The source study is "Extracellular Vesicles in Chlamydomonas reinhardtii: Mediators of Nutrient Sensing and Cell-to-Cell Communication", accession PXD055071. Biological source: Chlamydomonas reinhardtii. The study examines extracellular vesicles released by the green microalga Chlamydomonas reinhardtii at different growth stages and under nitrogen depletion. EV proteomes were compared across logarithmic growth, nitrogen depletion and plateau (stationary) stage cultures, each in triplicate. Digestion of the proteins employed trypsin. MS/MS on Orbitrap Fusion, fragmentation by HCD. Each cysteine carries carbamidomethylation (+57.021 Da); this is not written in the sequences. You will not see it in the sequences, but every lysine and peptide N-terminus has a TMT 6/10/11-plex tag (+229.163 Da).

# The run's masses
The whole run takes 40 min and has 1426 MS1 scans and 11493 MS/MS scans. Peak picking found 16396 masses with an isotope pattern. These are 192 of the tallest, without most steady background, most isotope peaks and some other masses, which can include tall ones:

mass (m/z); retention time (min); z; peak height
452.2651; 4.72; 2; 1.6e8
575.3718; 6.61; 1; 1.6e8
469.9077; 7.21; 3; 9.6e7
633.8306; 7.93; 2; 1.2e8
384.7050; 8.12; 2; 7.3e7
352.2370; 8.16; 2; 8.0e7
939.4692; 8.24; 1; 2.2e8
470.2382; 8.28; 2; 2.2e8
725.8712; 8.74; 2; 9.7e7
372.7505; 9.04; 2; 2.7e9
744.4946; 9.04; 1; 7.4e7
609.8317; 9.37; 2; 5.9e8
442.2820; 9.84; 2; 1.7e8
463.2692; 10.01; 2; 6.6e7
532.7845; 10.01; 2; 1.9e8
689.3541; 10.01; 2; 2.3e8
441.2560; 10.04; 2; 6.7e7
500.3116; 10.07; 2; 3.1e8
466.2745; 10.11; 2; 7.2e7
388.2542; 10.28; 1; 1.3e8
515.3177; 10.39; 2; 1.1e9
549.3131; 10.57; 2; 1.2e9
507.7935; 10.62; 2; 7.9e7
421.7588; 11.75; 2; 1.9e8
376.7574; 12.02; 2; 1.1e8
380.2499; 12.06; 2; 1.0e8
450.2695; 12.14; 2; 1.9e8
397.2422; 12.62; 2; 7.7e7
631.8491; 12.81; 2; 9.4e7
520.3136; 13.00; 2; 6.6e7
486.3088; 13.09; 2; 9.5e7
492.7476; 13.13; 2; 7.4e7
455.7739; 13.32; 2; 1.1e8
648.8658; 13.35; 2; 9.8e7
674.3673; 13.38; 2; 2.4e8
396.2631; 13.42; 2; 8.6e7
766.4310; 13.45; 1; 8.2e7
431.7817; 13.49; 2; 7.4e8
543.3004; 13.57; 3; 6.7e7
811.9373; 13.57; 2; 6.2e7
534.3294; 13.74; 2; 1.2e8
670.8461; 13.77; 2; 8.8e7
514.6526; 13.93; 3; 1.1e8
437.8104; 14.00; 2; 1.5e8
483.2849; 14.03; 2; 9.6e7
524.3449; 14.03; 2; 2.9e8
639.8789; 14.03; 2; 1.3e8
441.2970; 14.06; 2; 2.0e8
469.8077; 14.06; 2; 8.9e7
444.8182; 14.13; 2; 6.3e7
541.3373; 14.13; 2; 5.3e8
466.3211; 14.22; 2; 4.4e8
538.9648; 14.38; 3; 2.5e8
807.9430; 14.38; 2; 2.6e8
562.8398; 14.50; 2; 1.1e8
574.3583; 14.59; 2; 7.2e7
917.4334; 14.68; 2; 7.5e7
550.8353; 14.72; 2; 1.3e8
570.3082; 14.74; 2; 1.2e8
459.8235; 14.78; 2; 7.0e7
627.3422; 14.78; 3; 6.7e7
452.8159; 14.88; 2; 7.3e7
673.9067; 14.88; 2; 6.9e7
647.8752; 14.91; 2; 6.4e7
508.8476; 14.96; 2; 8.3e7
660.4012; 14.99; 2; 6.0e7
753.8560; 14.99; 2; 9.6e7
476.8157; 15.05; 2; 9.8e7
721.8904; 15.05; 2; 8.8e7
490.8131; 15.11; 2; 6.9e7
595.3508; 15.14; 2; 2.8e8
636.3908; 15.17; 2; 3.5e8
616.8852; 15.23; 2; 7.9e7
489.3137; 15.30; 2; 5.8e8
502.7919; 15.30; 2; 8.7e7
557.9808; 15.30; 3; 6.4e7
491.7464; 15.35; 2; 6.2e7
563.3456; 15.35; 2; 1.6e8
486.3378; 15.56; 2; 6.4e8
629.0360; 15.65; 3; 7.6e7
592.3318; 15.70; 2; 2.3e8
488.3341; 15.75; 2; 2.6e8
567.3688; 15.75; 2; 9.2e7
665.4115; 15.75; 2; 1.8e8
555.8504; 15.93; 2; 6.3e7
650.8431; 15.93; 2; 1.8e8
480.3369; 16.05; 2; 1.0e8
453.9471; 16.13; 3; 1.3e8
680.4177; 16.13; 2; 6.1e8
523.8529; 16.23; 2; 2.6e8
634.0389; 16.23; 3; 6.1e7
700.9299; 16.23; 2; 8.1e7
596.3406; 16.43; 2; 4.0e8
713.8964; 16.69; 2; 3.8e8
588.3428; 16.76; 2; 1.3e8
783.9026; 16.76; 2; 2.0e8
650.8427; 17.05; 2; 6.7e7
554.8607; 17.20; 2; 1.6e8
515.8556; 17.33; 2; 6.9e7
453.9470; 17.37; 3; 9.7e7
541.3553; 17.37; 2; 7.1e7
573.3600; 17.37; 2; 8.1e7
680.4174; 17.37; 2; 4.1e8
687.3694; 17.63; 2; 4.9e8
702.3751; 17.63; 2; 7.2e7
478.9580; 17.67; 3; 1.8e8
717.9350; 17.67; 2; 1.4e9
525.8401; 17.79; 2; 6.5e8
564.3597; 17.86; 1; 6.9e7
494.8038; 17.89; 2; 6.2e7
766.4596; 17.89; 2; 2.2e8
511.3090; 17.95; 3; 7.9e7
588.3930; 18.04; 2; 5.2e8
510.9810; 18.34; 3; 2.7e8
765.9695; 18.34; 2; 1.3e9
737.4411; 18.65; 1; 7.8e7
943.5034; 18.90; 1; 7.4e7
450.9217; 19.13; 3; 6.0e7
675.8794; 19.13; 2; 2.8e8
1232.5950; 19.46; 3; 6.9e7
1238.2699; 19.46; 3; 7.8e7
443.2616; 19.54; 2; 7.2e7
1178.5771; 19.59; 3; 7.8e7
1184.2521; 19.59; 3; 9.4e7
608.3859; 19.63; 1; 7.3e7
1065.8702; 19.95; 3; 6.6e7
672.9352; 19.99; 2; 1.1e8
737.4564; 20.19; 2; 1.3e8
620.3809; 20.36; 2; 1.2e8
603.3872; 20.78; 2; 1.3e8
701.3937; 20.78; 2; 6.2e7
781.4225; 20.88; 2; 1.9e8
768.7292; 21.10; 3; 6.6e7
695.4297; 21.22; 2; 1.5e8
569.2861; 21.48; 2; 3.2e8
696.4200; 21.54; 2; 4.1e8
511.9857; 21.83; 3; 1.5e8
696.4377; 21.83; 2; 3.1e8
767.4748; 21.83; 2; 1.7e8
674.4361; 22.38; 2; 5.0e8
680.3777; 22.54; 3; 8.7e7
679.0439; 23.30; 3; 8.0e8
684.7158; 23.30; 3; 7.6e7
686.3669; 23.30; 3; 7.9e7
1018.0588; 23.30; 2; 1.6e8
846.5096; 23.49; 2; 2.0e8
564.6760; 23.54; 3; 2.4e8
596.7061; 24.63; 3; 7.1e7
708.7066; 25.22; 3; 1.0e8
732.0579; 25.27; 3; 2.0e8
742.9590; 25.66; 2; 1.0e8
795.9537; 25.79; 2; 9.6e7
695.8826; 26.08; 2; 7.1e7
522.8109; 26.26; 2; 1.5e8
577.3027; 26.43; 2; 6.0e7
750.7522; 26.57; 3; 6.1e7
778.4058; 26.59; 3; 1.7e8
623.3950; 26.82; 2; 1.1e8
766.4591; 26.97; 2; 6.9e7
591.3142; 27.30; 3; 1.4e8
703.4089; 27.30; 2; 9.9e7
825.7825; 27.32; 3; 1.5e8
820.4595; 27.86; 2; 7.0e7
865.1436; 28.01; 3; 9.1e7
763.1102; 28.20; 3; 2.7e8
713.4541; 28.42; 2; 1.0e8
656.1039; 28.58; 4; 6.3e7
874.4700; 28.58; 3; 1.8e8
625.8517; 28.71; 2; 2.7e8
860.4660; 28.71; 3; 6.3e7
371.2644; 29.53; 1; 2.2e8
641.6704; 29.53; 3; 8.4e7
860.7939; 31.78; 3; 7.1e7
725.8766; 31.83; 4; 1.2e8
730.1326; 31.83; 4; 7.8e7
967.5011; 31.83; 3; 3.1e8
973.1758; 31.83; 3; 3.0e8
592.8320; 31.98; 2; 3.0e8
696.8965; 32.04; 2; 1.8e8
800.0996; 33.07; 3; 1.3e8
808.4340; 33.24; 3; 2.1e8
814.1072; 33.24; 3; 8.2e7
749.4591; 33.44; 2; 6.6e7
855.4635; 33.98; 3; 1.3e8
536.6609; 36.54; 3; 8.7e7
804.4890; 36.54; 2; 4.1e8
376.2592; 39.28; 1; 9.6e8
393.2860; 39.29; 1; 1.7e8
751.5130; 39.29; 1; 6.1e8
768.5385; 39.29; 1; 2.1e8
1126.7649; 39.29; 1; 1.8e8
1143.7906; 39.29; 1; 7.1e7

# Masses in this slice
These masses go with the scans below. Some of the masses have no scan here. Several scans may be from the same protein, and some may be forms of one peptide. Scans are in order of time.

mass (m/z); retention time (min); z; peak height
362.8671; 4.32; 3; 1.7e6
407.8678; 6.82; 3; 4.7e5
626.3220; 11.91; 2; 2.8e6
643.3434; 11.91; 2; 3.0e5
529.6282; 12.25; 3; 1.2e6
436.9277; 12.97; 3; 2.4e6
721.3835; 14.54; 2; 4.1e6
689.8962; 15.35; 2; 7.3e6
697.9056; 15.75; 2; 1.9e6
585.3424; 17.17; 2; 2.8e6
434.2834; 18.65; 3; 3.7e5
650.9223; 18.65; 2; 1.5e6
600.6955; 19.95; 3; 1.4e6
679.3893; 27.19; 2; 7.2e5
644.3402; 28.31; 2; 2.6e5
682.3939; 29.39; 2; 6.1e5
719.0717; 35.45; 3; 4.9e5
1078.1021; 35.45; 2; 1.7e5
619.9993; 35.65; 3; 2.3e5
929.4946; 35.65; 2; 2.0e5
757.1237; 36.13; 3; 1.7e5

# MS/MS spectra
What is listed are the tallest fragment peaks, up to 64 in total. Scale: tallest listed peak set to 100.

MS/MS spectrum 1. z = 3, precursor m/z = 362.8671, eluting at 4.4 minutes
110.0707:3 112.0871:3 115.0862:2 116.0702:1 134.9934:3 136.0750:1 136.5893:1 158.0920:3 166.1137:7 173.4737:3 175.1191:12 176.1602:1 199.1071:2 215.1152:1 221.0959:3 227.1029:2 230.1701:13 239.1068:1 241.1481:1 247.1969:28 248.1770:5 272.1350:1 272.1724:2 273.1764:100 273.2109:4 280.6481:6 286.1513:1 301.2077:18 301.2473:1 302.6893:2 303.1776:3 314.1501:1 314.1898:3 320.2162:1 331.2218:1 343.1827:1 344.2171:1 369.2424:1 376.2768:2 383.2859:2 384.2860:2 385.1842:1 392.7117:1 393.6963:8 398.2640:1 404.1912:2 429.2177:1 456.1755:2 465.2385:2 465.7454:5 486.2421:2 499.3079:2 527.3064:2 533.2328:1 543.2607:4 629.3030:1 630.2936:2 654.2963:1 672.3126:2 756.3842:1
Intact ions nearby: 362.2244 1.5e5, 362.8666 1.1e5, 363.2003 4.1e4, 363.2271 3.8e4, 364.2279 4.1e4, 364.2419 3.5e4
Likeliest peptide: APEGGDRR, probability 60%
Source protein: RRM domain-containing protein (CHLRE_13g602850v5, A0A2K3D171), if the peptide is right
Annotation: 112.0871 [immonium R-NH3] | 158.0920 [y1-NH3] | 166.1137 [y2(2+)] | 175.1191 [y1] | 215.1152 [y3-NH3(2+)] | 230.1701 [intact tag] | 272.1350 [y5-NH3(2+)] | 273.2109 [a1] | 280.6481 [y5(2+)] | 301.2077 [b1] | 314.1898 [y2-NH3] | 331.2218 [y2] | 385.1842 [y7-NH3(2+)] | 393.6963 [y7(2+)] | 398.2640 [b2] | 429.2177 [y3-NH3] | 456.1755 [internal-PEGGD] | 486.2421 [y4-NH3] | 499.3079 [a3] | 527.3064 [b3] | 543.2607 [y5-NH3] | 672.3126 [y6-NH3] | 756.3842 [b6]

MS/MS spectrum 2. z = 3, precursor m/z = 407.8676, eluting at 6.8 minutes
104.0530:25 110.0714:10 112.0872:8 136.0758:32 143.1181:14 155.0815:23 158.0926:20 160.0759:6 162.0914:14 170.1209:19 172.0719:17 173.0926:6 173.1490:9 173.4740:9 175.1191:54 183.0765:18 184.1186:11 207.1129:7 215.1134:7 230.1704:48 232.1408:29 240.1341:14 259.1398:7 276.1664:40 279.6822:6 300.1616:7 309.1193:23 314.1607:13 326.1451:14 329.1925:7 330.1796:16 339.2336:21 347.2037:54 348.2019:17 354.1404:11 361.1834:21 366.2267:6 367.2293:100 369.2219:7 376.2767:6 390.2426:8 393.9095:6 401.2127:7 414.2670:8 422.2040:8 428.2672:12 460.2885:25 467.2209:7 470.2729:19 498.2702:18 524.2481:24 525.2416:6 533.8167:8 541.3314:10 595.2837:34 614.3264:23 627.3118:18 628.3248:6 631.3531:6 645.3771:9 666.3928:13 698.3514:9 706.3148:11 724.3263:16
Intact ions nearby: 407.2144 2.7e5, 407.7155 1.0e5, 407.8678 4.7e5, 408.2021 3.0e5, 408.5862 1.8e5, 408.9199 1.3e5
Likeliest peptide: HMEAYEGR, probability 99%
Source protein: C-type lectin domain-containing protein (CHLRE_01g002861v5, A0A2K3E4Z2)
Annotation: 104.0530 [immonium M] | 110.0714 [immonium H] | 112.0872 [immonium R-NH3] | 136.0758 [immonium Y] | 158.0926 [y1-NH3] | 175.1191 [y1] | 184.1186 [b1(2+)] | 215.1134 [y2-NH3] | 230.1704 [intact tag] | 232.1408 [y2] | 314.1607 [b3(2+)] | 339.2336 [a1] | 361.1834 [y3] | 367.2293 [b1] | 422.2040 [b5-H2O(2+)] | 470.2729 [a2] | 498.2702 [b2] | 524.2481 [y4] | 595.2837 [y5] | 627.3118 [b3] | 698.3514 [b4] | 706.3148 [y6-H2O] | 724.3263 [y6]

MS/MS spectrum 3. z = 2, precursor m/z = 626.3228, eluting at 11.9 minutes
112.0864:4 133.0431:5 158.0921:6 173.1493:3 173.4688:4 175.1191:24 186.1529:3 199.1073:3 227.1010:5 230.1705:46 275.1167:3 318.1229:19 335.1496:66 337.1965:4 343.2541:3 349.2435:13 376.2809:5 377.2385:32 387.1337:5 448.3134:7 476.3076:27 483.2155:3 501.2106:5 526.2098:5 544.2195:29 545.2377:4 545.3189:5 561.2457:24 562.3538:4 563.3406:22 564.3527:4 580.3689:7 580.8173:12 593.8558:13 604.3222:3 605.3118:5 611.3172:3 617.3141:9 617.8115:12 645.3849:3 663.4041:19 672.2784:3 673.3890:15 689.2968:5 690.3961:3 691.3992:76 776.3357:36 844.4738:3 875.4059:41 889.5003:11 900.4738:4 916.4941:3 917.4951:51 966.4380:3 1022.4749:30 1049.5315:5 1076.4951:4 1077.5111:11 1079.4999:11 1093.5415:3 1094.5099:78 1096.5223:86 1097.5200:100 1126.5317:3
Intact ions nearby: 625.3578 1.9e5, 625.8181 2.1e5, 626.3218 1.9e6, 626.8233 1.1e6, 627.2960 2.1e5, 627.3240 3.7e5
Likeliest peptide: FVSQPECR, probability 99%
Source protein: C-type lectin domain-containing protein (CHLRE_01g002861v5, A0A2K3E4Z2)
Annotation: 112.0864 [immonium R-NH3] | 133.0431 [immonium C(cam)] | 158.0921 [y1-NH3] | 175.1191 [y1] | 199.1073 [internal-PE-CO] | 227.1010 [internal-PE] | 230.1705 [intact tag] | 318.1229 [y2-NH3] | 335.1496 [y2] | 349.2435 [a1] | 377.2385 [b1] | 387.1337 [internal-PEC] | 448.3134 [a2] | 476.3076 [b2] | 544.2195 [y4-NH3] | 561.2457 [y4] | 563.3406 [b3] | 617.3141 [precursor-H2O(2+)] | 617.8115 [precursor-NH3(2+)] | 663.4041 [a4] | 672.2784 [y5-NH3] | 673.3890 [b4-H2O] | 691.3992 [b4] | 776.3357 [y6] | 875.4059 [y7] | 889.5003 [a6] | 900.4738 [b6-NH3] | 917.4951 [b6]

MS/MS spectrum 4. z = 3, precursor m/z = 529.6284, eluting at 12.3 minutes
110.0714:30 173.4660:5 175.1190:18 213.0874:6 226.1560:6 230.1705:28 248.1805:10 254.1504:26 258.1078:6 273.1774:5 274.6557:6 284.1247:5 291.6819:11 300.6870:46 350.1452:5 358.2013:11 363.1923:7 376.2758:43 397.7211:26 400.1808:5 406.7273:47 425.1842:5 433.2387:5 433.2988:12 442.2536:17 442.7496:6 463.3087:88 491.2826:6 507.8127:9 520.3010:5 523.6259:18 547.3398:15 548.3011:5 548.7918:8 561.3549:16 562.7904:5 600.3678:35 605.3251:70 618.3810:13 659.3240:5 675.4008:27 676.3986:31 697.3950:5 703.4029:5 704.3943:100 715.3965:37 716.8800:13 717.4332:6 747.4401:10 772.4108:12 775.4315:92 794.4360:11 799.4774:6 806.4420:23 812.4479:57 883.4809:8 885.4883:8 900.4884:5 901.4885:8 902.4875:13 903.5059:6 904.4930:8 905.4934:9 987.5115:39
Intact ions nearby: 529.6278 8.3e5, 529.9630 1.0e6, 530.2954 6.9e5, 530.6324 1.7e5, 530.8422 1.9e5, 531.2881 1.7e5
Likeliest peptide: FNGGVAPDHSK, probability 99%
Source protein: Crossover junction endonuclease MUS81-like HHH domain-containing protein (CHLRE_09g388726v5, A0A2K3DDZ0)
Annotation: 110.0714 [immonium H] | 213.0874 [internal-PD] | 230.1705 [intact tag] | 284.1247 [internal-APD] | 291.6819 [y3-H2O(2+)] | 300.6870 [y3(2+)] | 350.1452 [internal-PDH] | 358.2013 [y4(2+)] | 376.2758 [y1] | 397.7211 [y5-H2O(2+)] | 406.7273 [y5(2+)] | 433.2387 [y6-H2O(2+)] | 463.3087 [y2] | 491.2826 [b2] | 523.6259 [precursor-H2O(3+)] | 548.3011 [b3] | 562.7904 [b9(2+)] | 600.3678 [y3] | 605.3251 [b4] | 676.3986 [a5] | 704.3943 [b5] | 715.3965 [y4] | 747.4401 [a6] | 775.4315 [b6] | 794.4360 [y5-H2O] | 812.4479 [y5] | 883.4809 [y6] | 987.5115 [b8]

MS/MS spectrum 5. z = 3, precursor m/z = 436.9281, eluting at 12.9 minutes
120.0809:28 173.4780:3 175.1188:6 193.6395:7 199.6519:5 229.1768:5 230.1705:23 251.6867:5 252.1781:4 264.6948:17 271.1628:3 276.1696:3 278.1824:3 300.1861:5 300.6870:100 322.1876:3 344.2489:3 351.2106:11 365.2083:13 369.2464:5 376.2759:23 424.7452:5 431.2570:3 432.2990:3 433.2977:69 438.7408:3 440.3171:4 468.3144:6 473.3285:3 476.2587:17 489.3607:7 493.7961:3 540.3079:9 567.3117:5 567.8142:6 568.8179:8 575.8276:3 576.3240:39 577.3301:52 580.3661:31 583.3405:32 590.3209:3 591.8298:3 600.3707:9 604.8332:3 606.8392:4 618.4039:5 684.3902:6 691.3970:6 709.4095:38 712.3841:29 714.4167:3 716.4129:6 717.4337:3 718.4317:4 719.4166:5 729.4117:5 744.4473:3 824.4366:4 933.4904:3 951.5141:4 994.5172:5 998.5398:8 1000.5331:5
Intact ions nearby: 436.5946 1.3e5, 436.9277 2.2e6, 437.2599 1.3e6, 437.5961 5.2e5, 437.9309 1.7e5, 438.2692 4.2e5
Likeliest peptide: RVDEFGK, probability 99%
Source protein: C-type lectin domain-containing protein (CHLRE_01g002861v5, A0A2K3E4Z2)
Annotation: 120.0809 [immonium F] | 193.6395 [b1(2+)] | 230.1705 [intact tag] | 300.6870 [b3(2+)] | 365.2083 [b4(2+)] | 376.2759 [y1] | 431.2570 [precursor-NH3(3+)] | 433.2977 [y2] | 438.7408 [b5(2+)] | 468.3144 [b2-NH3] | 580.3661 [y3] | 583.3405 [b3-NH3] | 600.3707 [b3] | 691.3970 [y4-H2O] | 709.4095 [y4] | 712.3841 [b4-NH3] | 729.4117 [b4] | 824.4366 [y5]

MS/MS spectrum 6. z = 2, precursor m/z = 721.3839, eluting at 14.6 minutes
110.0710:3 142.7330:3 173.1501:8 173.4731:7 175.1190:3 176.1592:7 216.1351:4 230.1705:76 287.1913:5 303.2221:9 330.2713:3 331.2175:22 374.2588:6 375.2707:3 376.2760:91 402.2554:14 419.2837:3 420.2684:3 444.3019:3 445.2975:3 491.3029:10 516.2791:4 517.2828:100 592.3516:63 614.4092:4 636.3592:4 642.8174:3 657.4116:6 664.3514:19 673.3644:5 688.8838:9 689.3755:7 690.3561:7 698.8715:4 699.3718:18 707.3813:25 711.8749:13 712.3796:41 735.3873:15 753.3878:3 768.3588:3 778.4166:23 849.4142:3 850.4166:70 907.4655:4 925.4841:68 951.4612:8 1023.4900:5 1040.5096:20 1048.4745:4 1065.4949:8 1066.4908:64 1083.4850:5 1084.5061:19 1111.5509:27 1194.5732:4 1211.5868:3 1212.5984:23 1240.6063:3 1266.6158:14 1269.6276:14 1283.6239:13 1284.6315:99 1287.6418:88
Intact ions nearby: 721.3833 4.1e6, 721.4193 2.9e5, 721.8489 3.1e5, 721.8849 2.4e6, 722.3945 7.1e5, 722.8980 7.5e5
Likeliest peptide: TADFADTDK, probability 99%
Source protein: Crossover junction endonuclease MUS81-like HHH domain-containing protein (CHLRE_09g388726v5, A0A2K3DDZ0)
Annotation: 230.1705 [intact tag] | 303.2221 [a1] | 331.2175 [b1] | 374.2588 [a2] | 376.2760 [y1] | 402.2554 [b2] | 491.3029 [y2] | 517.2828 [b3] | 592.3516 [y3] | 636.3592 [a4] | 664.3514 [b4] | 690.3561 [y4-NH3] | 707.3813 [y4] | 712.3796 [precursor-H2O(2+)] | 735.3873 [b5] | 778.4166 [y5] | 850.4166 [b6] | 907.4655 [y6-H2O] | 925.4841 [y6] | 951.4612 [b7] | 1023.4900 [y7-NH3] | 1040.5096 [y7] | 1048.4745 [b8-H2O] | 1066.4908 [b8] | 1111.5509 [y8]

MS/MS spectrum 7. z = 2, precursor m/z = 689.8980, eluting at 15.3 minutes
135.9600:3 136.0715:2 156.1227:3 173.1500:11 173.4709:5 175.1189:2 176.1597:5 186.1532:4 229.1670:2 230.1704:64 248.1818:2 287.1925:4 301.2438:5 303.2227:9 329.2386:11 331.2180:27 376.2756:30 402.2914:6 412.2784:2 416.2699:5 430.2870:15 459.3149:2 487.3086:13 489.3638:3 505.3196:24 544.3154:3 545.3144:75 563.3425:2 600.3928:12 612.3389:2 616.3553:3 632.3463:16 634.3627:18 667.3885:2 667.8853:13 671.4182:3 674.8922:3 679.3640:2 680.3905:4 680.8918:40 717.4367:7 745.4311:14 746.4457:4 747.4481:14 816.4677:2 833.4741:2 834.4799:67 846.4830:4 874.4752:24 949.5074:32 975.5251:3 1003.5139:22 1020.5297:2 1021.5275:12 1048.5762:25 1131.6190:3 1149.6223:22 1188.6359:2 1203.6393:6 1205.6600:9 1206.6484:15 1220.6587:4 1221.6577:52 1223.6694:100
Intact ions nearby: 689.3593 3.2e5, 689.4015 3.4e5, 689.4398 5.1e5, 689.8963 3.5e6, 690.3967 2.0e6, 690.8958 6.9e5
Likeliest peptide: TVDSLEEK, probability 99%
Source protein: BAR domain-containing protein (CHLRE_16g653450v5, A0A2K3CT21)
Annotation: 230.1704 [intact tag] | 303.2227 [a1] | 331.2180 [b1] | 376.2756 [y1] | 402.2914 [a2] | 412.2784 [b2-H2O] | 430.2870 [b2] | 487.3086 [y2-H2O] | 505.3196 [y2] | 545.3144 [b3] | 616.3553 [y3-H2O] | 632.3463 [b4] | 634.3627 [y3] | 680.8918 [precursor-H2O(2+)] | 717.4367 [a5] | 745.4311 [b5] | 747.4481 [y4] | 816.4677 [y5-H2O] | 834.4799 [y5] | 846.4830 [a6] | 874.4752 [b6] | 949.5074 [y6] | 975.5251 [a7] | 1003.5139 [b7] | 1048.5762 [y7]

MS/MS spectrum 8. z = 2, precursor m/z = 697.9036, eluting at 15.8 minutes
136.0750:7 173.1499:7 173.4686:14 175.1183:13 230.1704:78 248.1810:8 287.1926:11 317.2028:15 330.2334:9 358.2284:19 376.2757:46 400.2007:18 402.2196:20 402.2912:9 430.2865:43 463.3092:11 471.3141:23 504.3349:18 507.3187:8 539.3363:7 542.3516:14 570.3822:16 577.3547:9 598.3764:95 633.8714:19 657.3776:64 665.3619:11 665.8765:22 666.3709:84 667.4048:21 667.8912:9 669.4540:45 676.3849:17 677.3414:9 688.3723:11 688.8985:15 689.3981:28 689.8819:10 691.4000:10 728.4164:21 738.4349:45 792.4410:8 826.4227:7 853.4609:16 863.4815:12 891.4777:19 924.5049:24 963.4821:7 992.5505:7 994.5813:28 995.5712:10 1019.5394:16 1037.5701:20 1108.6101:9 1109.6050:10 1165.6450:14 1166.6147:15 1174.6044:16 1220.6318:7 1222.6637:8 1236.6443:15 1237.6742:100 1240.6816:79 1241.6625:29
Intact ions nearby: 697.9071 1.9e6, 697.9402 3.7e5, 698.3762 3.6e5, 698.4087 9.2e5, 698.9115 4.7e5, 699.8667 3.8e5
Likeliest peptide: GAIADAYQK, probability 99%
Source protein: 1-phosphatidylinositol 4-kinase (CHLRE_05g245550v5, A0A2K3DS70)
Annotation: 136.0750 [immonium Y] | 230.1704 [intact tag] | 287.1926 [b1] | 330.2334 [a2] | 358.2284 [b2] | 376.2757 [y1] | 471.3141 [b3] | 504.3349 [y2] | 542.3516 [b4] | 657.3776 [b5] | 667.4048 [y3] | 688.8985 [precursor-H2O(2+)] | 689.3981 [precursor-NH3(2+)] | 728.4164 [b6] | 738.4349 [y4] | 853.4609 [y5] | 863.4815 [a7] | 891.4777 [b7] | 924.5049 [y6] | 1019.5394 [b8] | 1037.5701 [y7] | 1108.6101 [y8] | 1109.6050 [y8 13C]

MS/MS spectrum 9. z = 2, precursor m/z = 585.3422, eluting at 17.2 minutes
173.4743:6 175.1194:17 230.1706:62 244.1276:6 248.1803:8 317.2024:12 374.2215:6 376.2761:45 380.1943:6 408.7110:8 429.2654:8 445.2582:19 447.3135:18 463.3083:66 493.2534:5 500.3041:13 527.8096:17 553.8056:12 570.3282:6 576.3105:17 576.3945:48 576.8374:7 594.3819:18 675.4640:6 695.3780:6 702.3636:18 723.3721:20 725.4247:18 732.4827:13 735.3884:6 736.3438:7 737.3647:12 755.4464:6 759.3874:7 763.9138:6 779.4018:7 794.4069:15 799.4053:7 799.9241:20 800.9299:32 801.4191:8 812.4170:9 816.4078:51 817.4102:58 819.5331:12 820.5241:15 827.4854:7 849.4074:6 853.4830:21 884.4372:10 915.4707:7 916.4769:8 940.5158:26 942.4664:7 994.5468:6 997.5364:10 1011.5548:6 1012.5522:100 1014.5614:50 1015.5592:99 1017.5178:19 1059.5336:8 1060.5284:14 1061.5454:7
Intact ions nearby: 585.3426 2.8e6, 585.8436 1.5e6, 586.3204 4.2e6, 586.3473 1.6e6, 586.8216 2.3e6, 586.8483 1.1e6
Likeliest peptide: SGAMFAK, probability 99%
Source protein: Crossover junction endonuclease MUS81-like HHH domain-containing protein (CHLRE_09g388726v5, A0A2K3DDZ0)
Annotation: 230.1706 [intact tag] | 317.2024 [b1] | 374.2215 [b2] | 376.2761 [y1] | 445.2582 [b3] | 447.3135 [y2] | 594.3819 [y3] | 695.3780 [a5] | 723.3721 [b5] | 725.4247 [y4] | 794.4069 [b6] | 853.4830 [y6]

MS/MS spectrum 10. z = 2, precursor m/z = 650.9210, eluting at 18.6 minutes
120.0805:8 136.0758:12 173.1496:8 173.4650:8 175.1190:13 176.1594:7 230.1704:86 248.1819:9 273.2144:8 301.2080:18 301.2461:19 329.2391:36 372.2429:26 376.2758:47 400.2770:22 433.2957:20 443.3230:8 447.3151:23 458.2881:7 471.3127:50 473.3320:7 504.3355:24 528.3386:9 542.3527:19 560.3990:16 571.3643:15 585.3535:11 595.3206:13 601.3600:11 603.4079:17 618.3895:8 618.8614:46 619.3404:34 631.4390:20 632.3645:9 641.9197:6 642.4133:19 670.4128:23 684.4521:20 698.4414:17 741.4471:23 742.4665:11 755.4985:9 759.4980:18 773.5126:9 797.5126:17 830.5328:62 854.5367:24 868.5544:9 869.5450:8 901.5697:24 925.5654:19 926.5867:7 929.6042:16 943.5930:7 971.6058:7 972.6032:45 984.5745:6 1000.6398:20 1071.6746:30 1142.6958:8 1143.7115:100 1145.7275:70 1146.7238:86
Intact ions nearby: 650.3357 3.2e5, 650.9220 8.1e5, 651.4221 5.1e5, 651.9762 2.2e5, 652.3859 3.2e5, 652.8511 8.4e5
Likeliest peptide: AAVGGIVAGK, probability 98%
Source protein: C-type lectin domain-containing protein (CHLRE_01g002861v5, A0A2K3E4Z2)
Annotation: 230.1704 [intact tag] | 273.2144 [a1] | 301.2080 [b1] | 372.2429 [b2] | 376.2758 [y1] | 433.2957 [y2] | 443.3230 [a3] | 471.3127 [b3] | 504.3355 [y3] | 528.3386 [b4] | 585.3535 [b5] | 603.4079 [y4] | 641.9197 [precursor-H2O(2+)] | 642.4133 [precursor-NH3(2+)] | 698.4414 [b6] | 773.5126 [y6] | 797.5126 [b7] | 830.5328 [y7] | 868.5544 [b8] | 925.5654 [b9] | 929.6042 [y8] | 1000.6398 [y9]
Probable second peptide in the scan: VAAAQALAK (2+, m/z 650.92): 400.2770 [b2] | 447.3151 [y2] | 542.3527 [b4] | 560.3990 [y3] | 631.4390 [y4] | 670.4128 [b5] | 741.4471 [b6] | 759.4980 [y5] | 854.5367 [b7] | 901.5697 [y7] | 972.6032 [y8]

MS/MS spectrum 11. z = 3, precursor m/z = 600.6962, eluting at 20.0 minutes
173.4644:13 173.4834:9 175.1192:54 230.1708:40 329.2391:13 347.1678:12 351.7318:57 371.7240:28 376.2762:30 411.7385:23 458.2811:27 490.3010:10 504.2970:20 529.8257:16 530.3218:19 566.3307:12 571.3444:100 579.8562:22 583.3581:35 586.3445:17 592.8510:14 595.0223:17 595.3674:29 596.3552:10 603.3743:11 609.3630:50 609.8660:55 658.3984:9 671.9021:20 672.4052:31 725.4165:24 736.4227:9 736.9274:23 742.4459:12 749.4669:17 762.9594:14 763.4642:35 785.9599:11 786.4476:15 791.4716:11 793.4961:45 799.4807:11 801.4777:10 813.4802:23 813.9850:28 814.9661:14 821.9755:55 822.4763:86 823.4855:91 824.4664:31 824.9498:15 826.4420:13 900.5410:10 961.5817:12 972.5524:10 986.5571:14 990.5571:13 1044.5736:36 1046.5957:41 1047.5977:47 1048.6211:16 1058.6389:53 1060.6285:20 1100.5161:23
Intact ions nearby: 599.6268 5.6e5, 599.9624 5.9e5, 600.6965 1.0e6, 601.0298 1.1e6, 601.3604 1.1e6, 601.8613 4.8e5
Likeliest peptide: VEQRPPAPLPPLTR, probability 99%
Source protein: 1-phosphatidylinositol 4-kinase (CHLRE_05g245550v5, A0A2K3DS70)
Annotation: 175.1192 [y1] | 230.1708 [intact tag] | 329.2391 [b1] | 371.7240 [b4(2+)] | 411.7385 [b5-NH3(2+)] | 458.2811 [b2] | 504.2970 [b7(2+)] | 529.8257 [y10(2+)] | 566.3307 [y5-NH3] | 583.3581 [y5] | 586.3445 [b3] | 595.0223 [precursor-NH3(3+)] | 609.3630 [b9(2+)] | 609.8660 [b9(2+) 13C] | 671.9021 [y12(2+)] | 672.4052 [y12(2+) 13C] | 725.4165 [b4-NH3] | 736.4227 [y13(2+)] | 742.4459 [b4] | 762.9594 [b12(2+)] | 793.4961 [y7] | 813.4802 [b13(2+)] | 813.9850 [b13(2+) 13C] | 822.4763 [b5-NH3] | 823.4855 [b5-NH3 13C] | 900.5410 [precursor(2+)] | 961.5817 [y9] | 990.5571 [b7-NH3] | 1058.6389 [y10]

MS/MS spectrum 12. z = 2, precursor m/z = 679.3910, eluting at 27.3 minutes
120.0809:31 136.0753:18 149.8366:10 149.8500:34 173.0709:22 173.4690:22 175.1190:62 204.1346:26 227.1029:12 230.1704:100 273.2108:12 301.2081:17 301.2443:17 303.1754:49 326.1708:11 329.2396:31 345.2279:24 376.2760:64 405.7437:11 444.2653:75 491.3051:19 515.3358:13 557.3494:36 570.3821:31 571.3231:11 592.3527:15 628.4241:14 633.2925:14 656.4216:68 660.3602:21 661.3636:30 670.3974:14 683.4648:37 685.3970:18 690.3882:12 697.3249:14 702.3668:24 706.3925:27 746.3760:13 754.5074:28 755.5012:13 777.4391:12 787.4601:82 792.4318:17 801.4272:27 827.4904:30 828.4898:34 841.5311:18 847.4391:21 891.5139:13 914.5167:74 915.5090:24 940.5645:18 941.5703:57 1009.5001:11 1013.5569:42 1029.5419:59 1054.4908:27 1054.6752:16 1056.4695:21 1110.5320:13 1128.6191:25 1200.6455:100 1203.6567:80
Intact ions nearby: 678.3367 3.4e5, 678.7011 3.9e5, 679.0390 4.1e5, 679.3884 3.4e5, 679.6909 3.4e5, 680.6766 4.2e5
Likeliest peptide: VDLVMPEVAR, probability 99%
Source protein: 1-phosphatidylinositol 4-kinase (CHLRE_05g245550v5, A0A2K3DS70)
Annotation: 175.1190 [y1] | 230.1704 [intact tag] | 301.2443 [a1] | 326.1708 [internal-PEV] | 329.2396 [b1] | 345.2279 [y3] | 444.2653 [b2] | 557.3494 [b3] | 571.3231 [y5] | 628.4241 [a4] | 656.4216 [b4] | 702.3668 [y6] | 787.4601 [b5] | 801.4272 [y7] | 914.5167 [y8] | 1013.5569 [b7] | 1029.5419 [y9]

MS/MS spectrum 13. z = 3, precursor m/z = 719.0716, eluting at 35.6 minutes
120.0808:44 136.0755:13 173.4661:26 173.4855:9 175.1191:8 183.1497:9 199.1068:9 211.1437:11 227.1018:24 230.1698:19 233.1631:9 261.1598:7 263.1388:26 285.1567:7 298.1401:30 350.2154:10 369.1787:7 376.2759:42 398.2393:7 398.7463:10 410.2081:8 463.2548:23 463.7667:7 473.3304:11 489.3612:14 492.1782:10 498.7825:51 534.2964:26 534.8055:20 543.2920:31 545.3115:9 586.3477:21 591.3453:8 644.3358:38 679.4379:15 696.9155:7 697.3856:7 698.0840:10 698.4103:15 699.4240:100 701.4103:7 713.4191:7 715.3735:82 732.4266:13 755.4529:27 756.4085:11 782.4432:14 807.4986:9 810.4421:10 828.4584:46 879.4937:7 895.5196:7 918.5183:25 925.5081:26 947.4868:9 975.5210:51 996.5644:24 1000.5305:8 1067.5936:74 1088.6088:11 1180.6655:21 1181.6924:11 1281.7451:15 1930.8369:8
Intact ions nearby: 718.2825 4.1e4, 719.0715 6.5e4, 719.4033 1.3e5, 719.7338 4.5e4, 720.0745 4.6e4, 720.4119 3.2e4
Likeliest peptide: VQELPEAALFLATPEAAR, probability 99%
Source protein: 1-phosphatidylinositol 4-kinase (CHLRE_05g245550v5, A0A2K3DS70)
Annotation: 120.0808 [immonium F] | 175.1191 [y1] | 183.1497 [internal-LP-CO] | 199.1068 [internal-TP] | 211.1437 [internal-LP] | 227.1018 [internal-PE] | 230.1698 [intact tag] | 233.1631 [internal-LF-CO] | 261.1598 [internal-LF] | 298.1401 [internal-PEA] | 369.1787 [internal-PEAA] | 543.2920 [y5] | 644.3358 [y6] | 699.4240 [b4] | 715.3735 [y7] | 810.4421 [y8-H2O] | 828.4584 [y8] | 975.5210 [y9] | 996.5644 [b7] | 1067.5936 [b8] | 1088.6088 [y10]

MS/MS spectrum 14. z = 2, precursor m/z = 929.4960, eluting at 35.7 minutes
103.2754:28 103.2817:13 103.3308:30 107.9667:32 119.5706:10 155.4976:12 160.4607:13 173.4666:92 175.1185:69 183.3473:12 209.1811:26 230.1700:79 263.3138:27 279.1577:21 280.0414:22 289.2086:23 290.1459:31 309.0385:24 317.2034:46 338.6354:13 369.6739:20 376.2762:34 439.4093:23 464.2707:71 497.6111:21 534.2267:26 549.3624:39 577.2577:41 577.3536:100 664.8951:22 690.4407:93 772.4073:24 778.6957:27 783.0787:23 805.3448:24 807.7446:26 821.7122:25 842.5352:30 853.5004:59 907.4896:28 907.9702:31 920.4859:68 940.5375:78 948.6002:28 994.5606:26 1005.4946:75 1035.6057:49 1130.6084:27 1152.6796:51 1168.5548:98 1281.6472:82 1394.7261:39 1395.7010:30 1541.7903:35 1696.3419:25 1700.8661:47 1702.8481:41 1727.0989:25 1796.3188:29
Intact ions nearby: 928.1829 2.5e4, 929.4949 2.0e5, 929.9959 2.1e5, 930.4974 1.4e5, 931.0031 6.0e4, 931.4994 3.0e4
Likeliest peptide: SFLLYSIVEGTEDR, probability 99%
Source protein: C-type lectin domain-containing protein (CHLRE_01g002861v5, A0A2K3E4Z2)
Annotation: 175.1185 [y1] | 230.1700 [intact tag] | 289.2086 [a1] | 290.1459 [y2] | 317.2034 [b1] | 464.2707 [b2] | 549.3624 [a3] | 577.2577 [y5] | 577.3536 [b3] | 690.4407 [b4] | 853.5004 [b5] | 920.4859 [precursor-H2O(2+)] | 940.5375 [b6] | 1005.4946 [y9] | 1035.6057 [b7-H2O] | 1152.6796 [b8] | 1168.5548 [y10] | 1281.6472 [y11] | 1394.7261 [y12] | 1541.7903 [y13]

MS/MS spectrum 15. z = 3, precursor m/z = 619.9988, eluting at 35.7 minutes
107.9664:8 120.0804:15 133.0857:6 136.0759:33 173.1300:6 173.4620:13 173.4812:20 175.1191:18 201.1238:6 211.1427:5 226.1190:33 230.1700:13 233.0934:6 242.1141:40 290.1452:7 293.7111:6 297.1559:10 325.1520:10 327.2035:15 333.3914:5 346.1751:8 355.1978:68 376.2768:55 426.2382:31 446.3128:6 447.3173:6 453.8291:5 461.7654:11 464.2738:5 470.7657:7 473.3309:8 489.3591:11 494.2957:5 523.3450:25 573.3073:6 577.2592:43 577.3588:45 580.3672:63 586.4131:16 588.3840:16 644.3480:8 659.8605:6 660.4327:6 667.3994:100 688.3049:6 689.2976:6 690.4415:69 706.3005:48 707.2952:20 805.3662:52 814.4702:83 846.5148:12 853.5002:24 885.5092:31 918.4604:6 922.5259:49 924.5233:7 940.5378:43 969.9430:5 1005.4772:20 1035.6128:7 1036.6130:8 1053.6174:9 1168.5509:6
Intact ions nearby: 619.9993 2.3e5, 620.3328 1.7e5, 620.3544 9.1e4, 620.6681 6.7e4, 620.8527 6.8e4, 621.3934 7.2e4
The same neutral mass as scan 14, in a different charge state and at about the same time. Recurring here: scan 14's b4, b5, b6, y1, y2, y5, y9 and y10.
Likeliest peptide: SFLLYSIVEGTEDR, probability 99%
Source protein: C-type lectin domain-containing protein (CHLRE_01g002861v5, A0A2K3E4Z2)
Annotation: 120.0804 [immonium F] | 136.0759 [immonium Y] | 175.1191 [y1] | 230.1700 [intact tag] | 290.1452 [y2] | 464.2738 [b2] | 577.2592 [y5] | 577.3588 [b3] | 690.4415 [b4] | 706.3005 [y6] | 805.3662 [y7] | 853.5002 [b5] | 918.4604 [y8] | 922.5259 [b6-H2O] | 940.5378 [b6] | 1005.4772 [y9] | 1035.6128 [b7-H2O] | 1036.6130 [b7-H2O 13C] | 1053.6174 [b7] | 1168.5509 [y10]

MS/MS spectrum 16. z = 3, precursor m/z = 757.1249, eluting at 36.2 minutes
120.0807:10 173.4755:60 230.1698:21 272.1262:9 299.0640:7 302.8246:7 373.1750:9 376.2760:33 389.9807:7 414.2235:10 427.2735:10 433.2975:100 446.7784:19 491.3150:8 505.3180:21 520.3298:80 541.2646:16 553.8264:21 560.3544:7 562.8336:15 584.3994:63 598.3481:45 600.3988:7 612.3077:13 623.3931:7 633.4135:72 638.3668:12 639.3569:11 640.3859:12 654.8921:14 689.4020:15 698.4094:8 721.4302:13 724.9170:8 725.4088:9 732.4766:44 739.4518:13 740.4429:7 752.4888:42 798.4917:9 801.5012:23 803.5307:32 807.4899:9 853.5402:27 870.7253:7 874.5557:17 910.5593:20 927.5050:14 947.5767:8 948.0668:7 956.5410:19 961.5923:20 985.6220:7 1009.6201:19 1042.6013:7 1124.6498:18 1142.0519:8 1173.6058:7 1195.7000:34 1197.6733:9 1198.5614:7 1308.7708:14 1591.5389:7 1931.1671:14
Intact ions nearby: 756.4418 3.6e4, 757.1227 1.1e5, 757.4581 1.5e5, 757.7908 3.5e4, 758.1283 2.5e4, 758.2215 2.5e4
Likeliest peptide: LLQPATGVDALSAAVLSGK, probability 99%
Source protein: 1-phosphatidylinositol 4-kinase (CHLRE_05g245550v5, A0A2K3DS70)
Annotation: 230.1698 [intact tag] | 272.1262 [internal-GVD] | 373.1750 [internal-TGVD] | 376.2760 [y1] | 433.2975 [y2] | 520.3298 [y3] | 541.2646 [internal-PATGVD] | 584.3994 [b3] | 633.4135 [y4] | 732.4766 [y5] | 752.4888 [b5] | 803.5307 [y6] | 853.5402 [b6] | 874.5557 [y7] | 910.5593 [b7] | 961.5923 [y8] | 1009.6201 [b8] | 1124.6498 [b9] | 1195.7000 [b10] | 1308.7708 [b11]

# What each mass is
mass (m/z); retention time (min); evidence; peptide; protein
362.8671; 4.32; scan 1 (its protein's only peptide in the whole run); APEGGDRR (uncertain); RRM domain-containing protein (A0A2K3D171), if the peptide is right (rests on one peptide)
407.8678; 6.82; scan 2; HMEAYEGR; C-type lectin domain-containing protein (A0A2K3E4Z2)
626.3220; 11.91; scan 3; FVSQPECR; C-type lectin domain-containing protein (A0A2K3E4Z2)
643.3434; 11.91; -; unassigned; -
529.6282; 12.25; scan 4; FNGGVAPDHSK; Crossover junction endonuclease MUS81-like HHH domain-containing protein (A0A2K3DDZ0)
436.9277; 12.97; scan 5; RVDEFGK; C-type lectin domain-containing protein (A0A2K3E4Z2)
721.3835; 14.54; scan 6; TADFADTDK; Crossover junction endonuclease MUS81-like HHH domain-containing protein (A0A2K3DDZ0)
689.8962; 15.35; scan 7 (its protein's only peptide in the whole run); TVDSLEEK; BAR domain-containing protein (A0A2K3CT21) (rests on one peptide)
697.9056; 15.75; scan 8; GAIADAYQK; 1-phosphatidylinositol 4-kinase (A0A2K3DS70)
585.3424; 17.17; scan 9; SGAMFAK; Crossover junction endonuclease MUS81-like HHH domain-containing protein (A0A2K3DDZ0)
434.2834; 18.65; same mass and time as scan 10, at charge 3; AAVGGIVAGK; C-type lectin domain-containing protein (A0A2K3E4Z2)
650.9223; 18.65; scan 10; AAVGGIVAGK; C-type lectin domain-containing protein (A0A2K3E4Z2)
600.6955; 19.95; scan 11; VEQRPPAPLPPLTR; 1-phosphatidylinositol 4-kinase (A0A2K3DS70)
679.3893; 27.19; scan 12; VDLVMPEVAR; 1-phosphatidylinositol 4-kinase (A0A2K3DS70)
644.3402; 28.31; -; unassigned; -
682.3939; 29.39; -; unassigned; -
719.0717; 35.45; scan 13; VQELPEAALFLATPEAAR; 1-phosphatidylinositol 4-kinase (A0A2K3DS70)
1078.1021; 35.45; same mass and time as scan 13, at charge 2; VQELPEAALFLATPEAAR; 1-phosphatidylinositol 4-kinase (A0A2K3DS70)
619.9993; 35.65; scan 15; SFLLYSIVEGTEDR; C-type lectin domain-containing protein (A0A2K3E4Z2)
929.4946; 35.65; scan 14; SFLLYSIVEGTEDR; C-type lectin domain-containing protein (A0A2K3E4Z2)
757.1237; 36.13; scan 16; LLQPATGVDALSAAVLSGK; 1-phosphatidylinositol 4-kinase (A0A2K3DS70)

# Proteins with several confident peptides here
- Scans 2, 3, 5, 10, 14 and 15: 5 peptides of C-type lectin domain-containing protein (CHLRE_01g002861v5, A0A2K3E4Z2). These scans cover residues 661-668, 1168-1181, 1433-1439, 1727-1734 and 1786-1795 of its 2722 residues.
- Scans 4, 6 and 9: 3 peptides of Crossover junction endonuclease MUS81-like HHH domain-containing protein (CHLRE_09g388726v5, A0A2K3DDZ0). These scans cover residues 98-104, 192-202 and 213-221 of its 370 residues.
- Scans 8, 11, 12, 13 and 16: 5 peptides of 1-phosphatidylinositol 4-kinase (CHLRE_05g245550v5, A0A2K3DS70). These scans cover residues 75-84, 304-322, 1815-1832, 2052-2065 and 2302-2310 of its 2328 residues.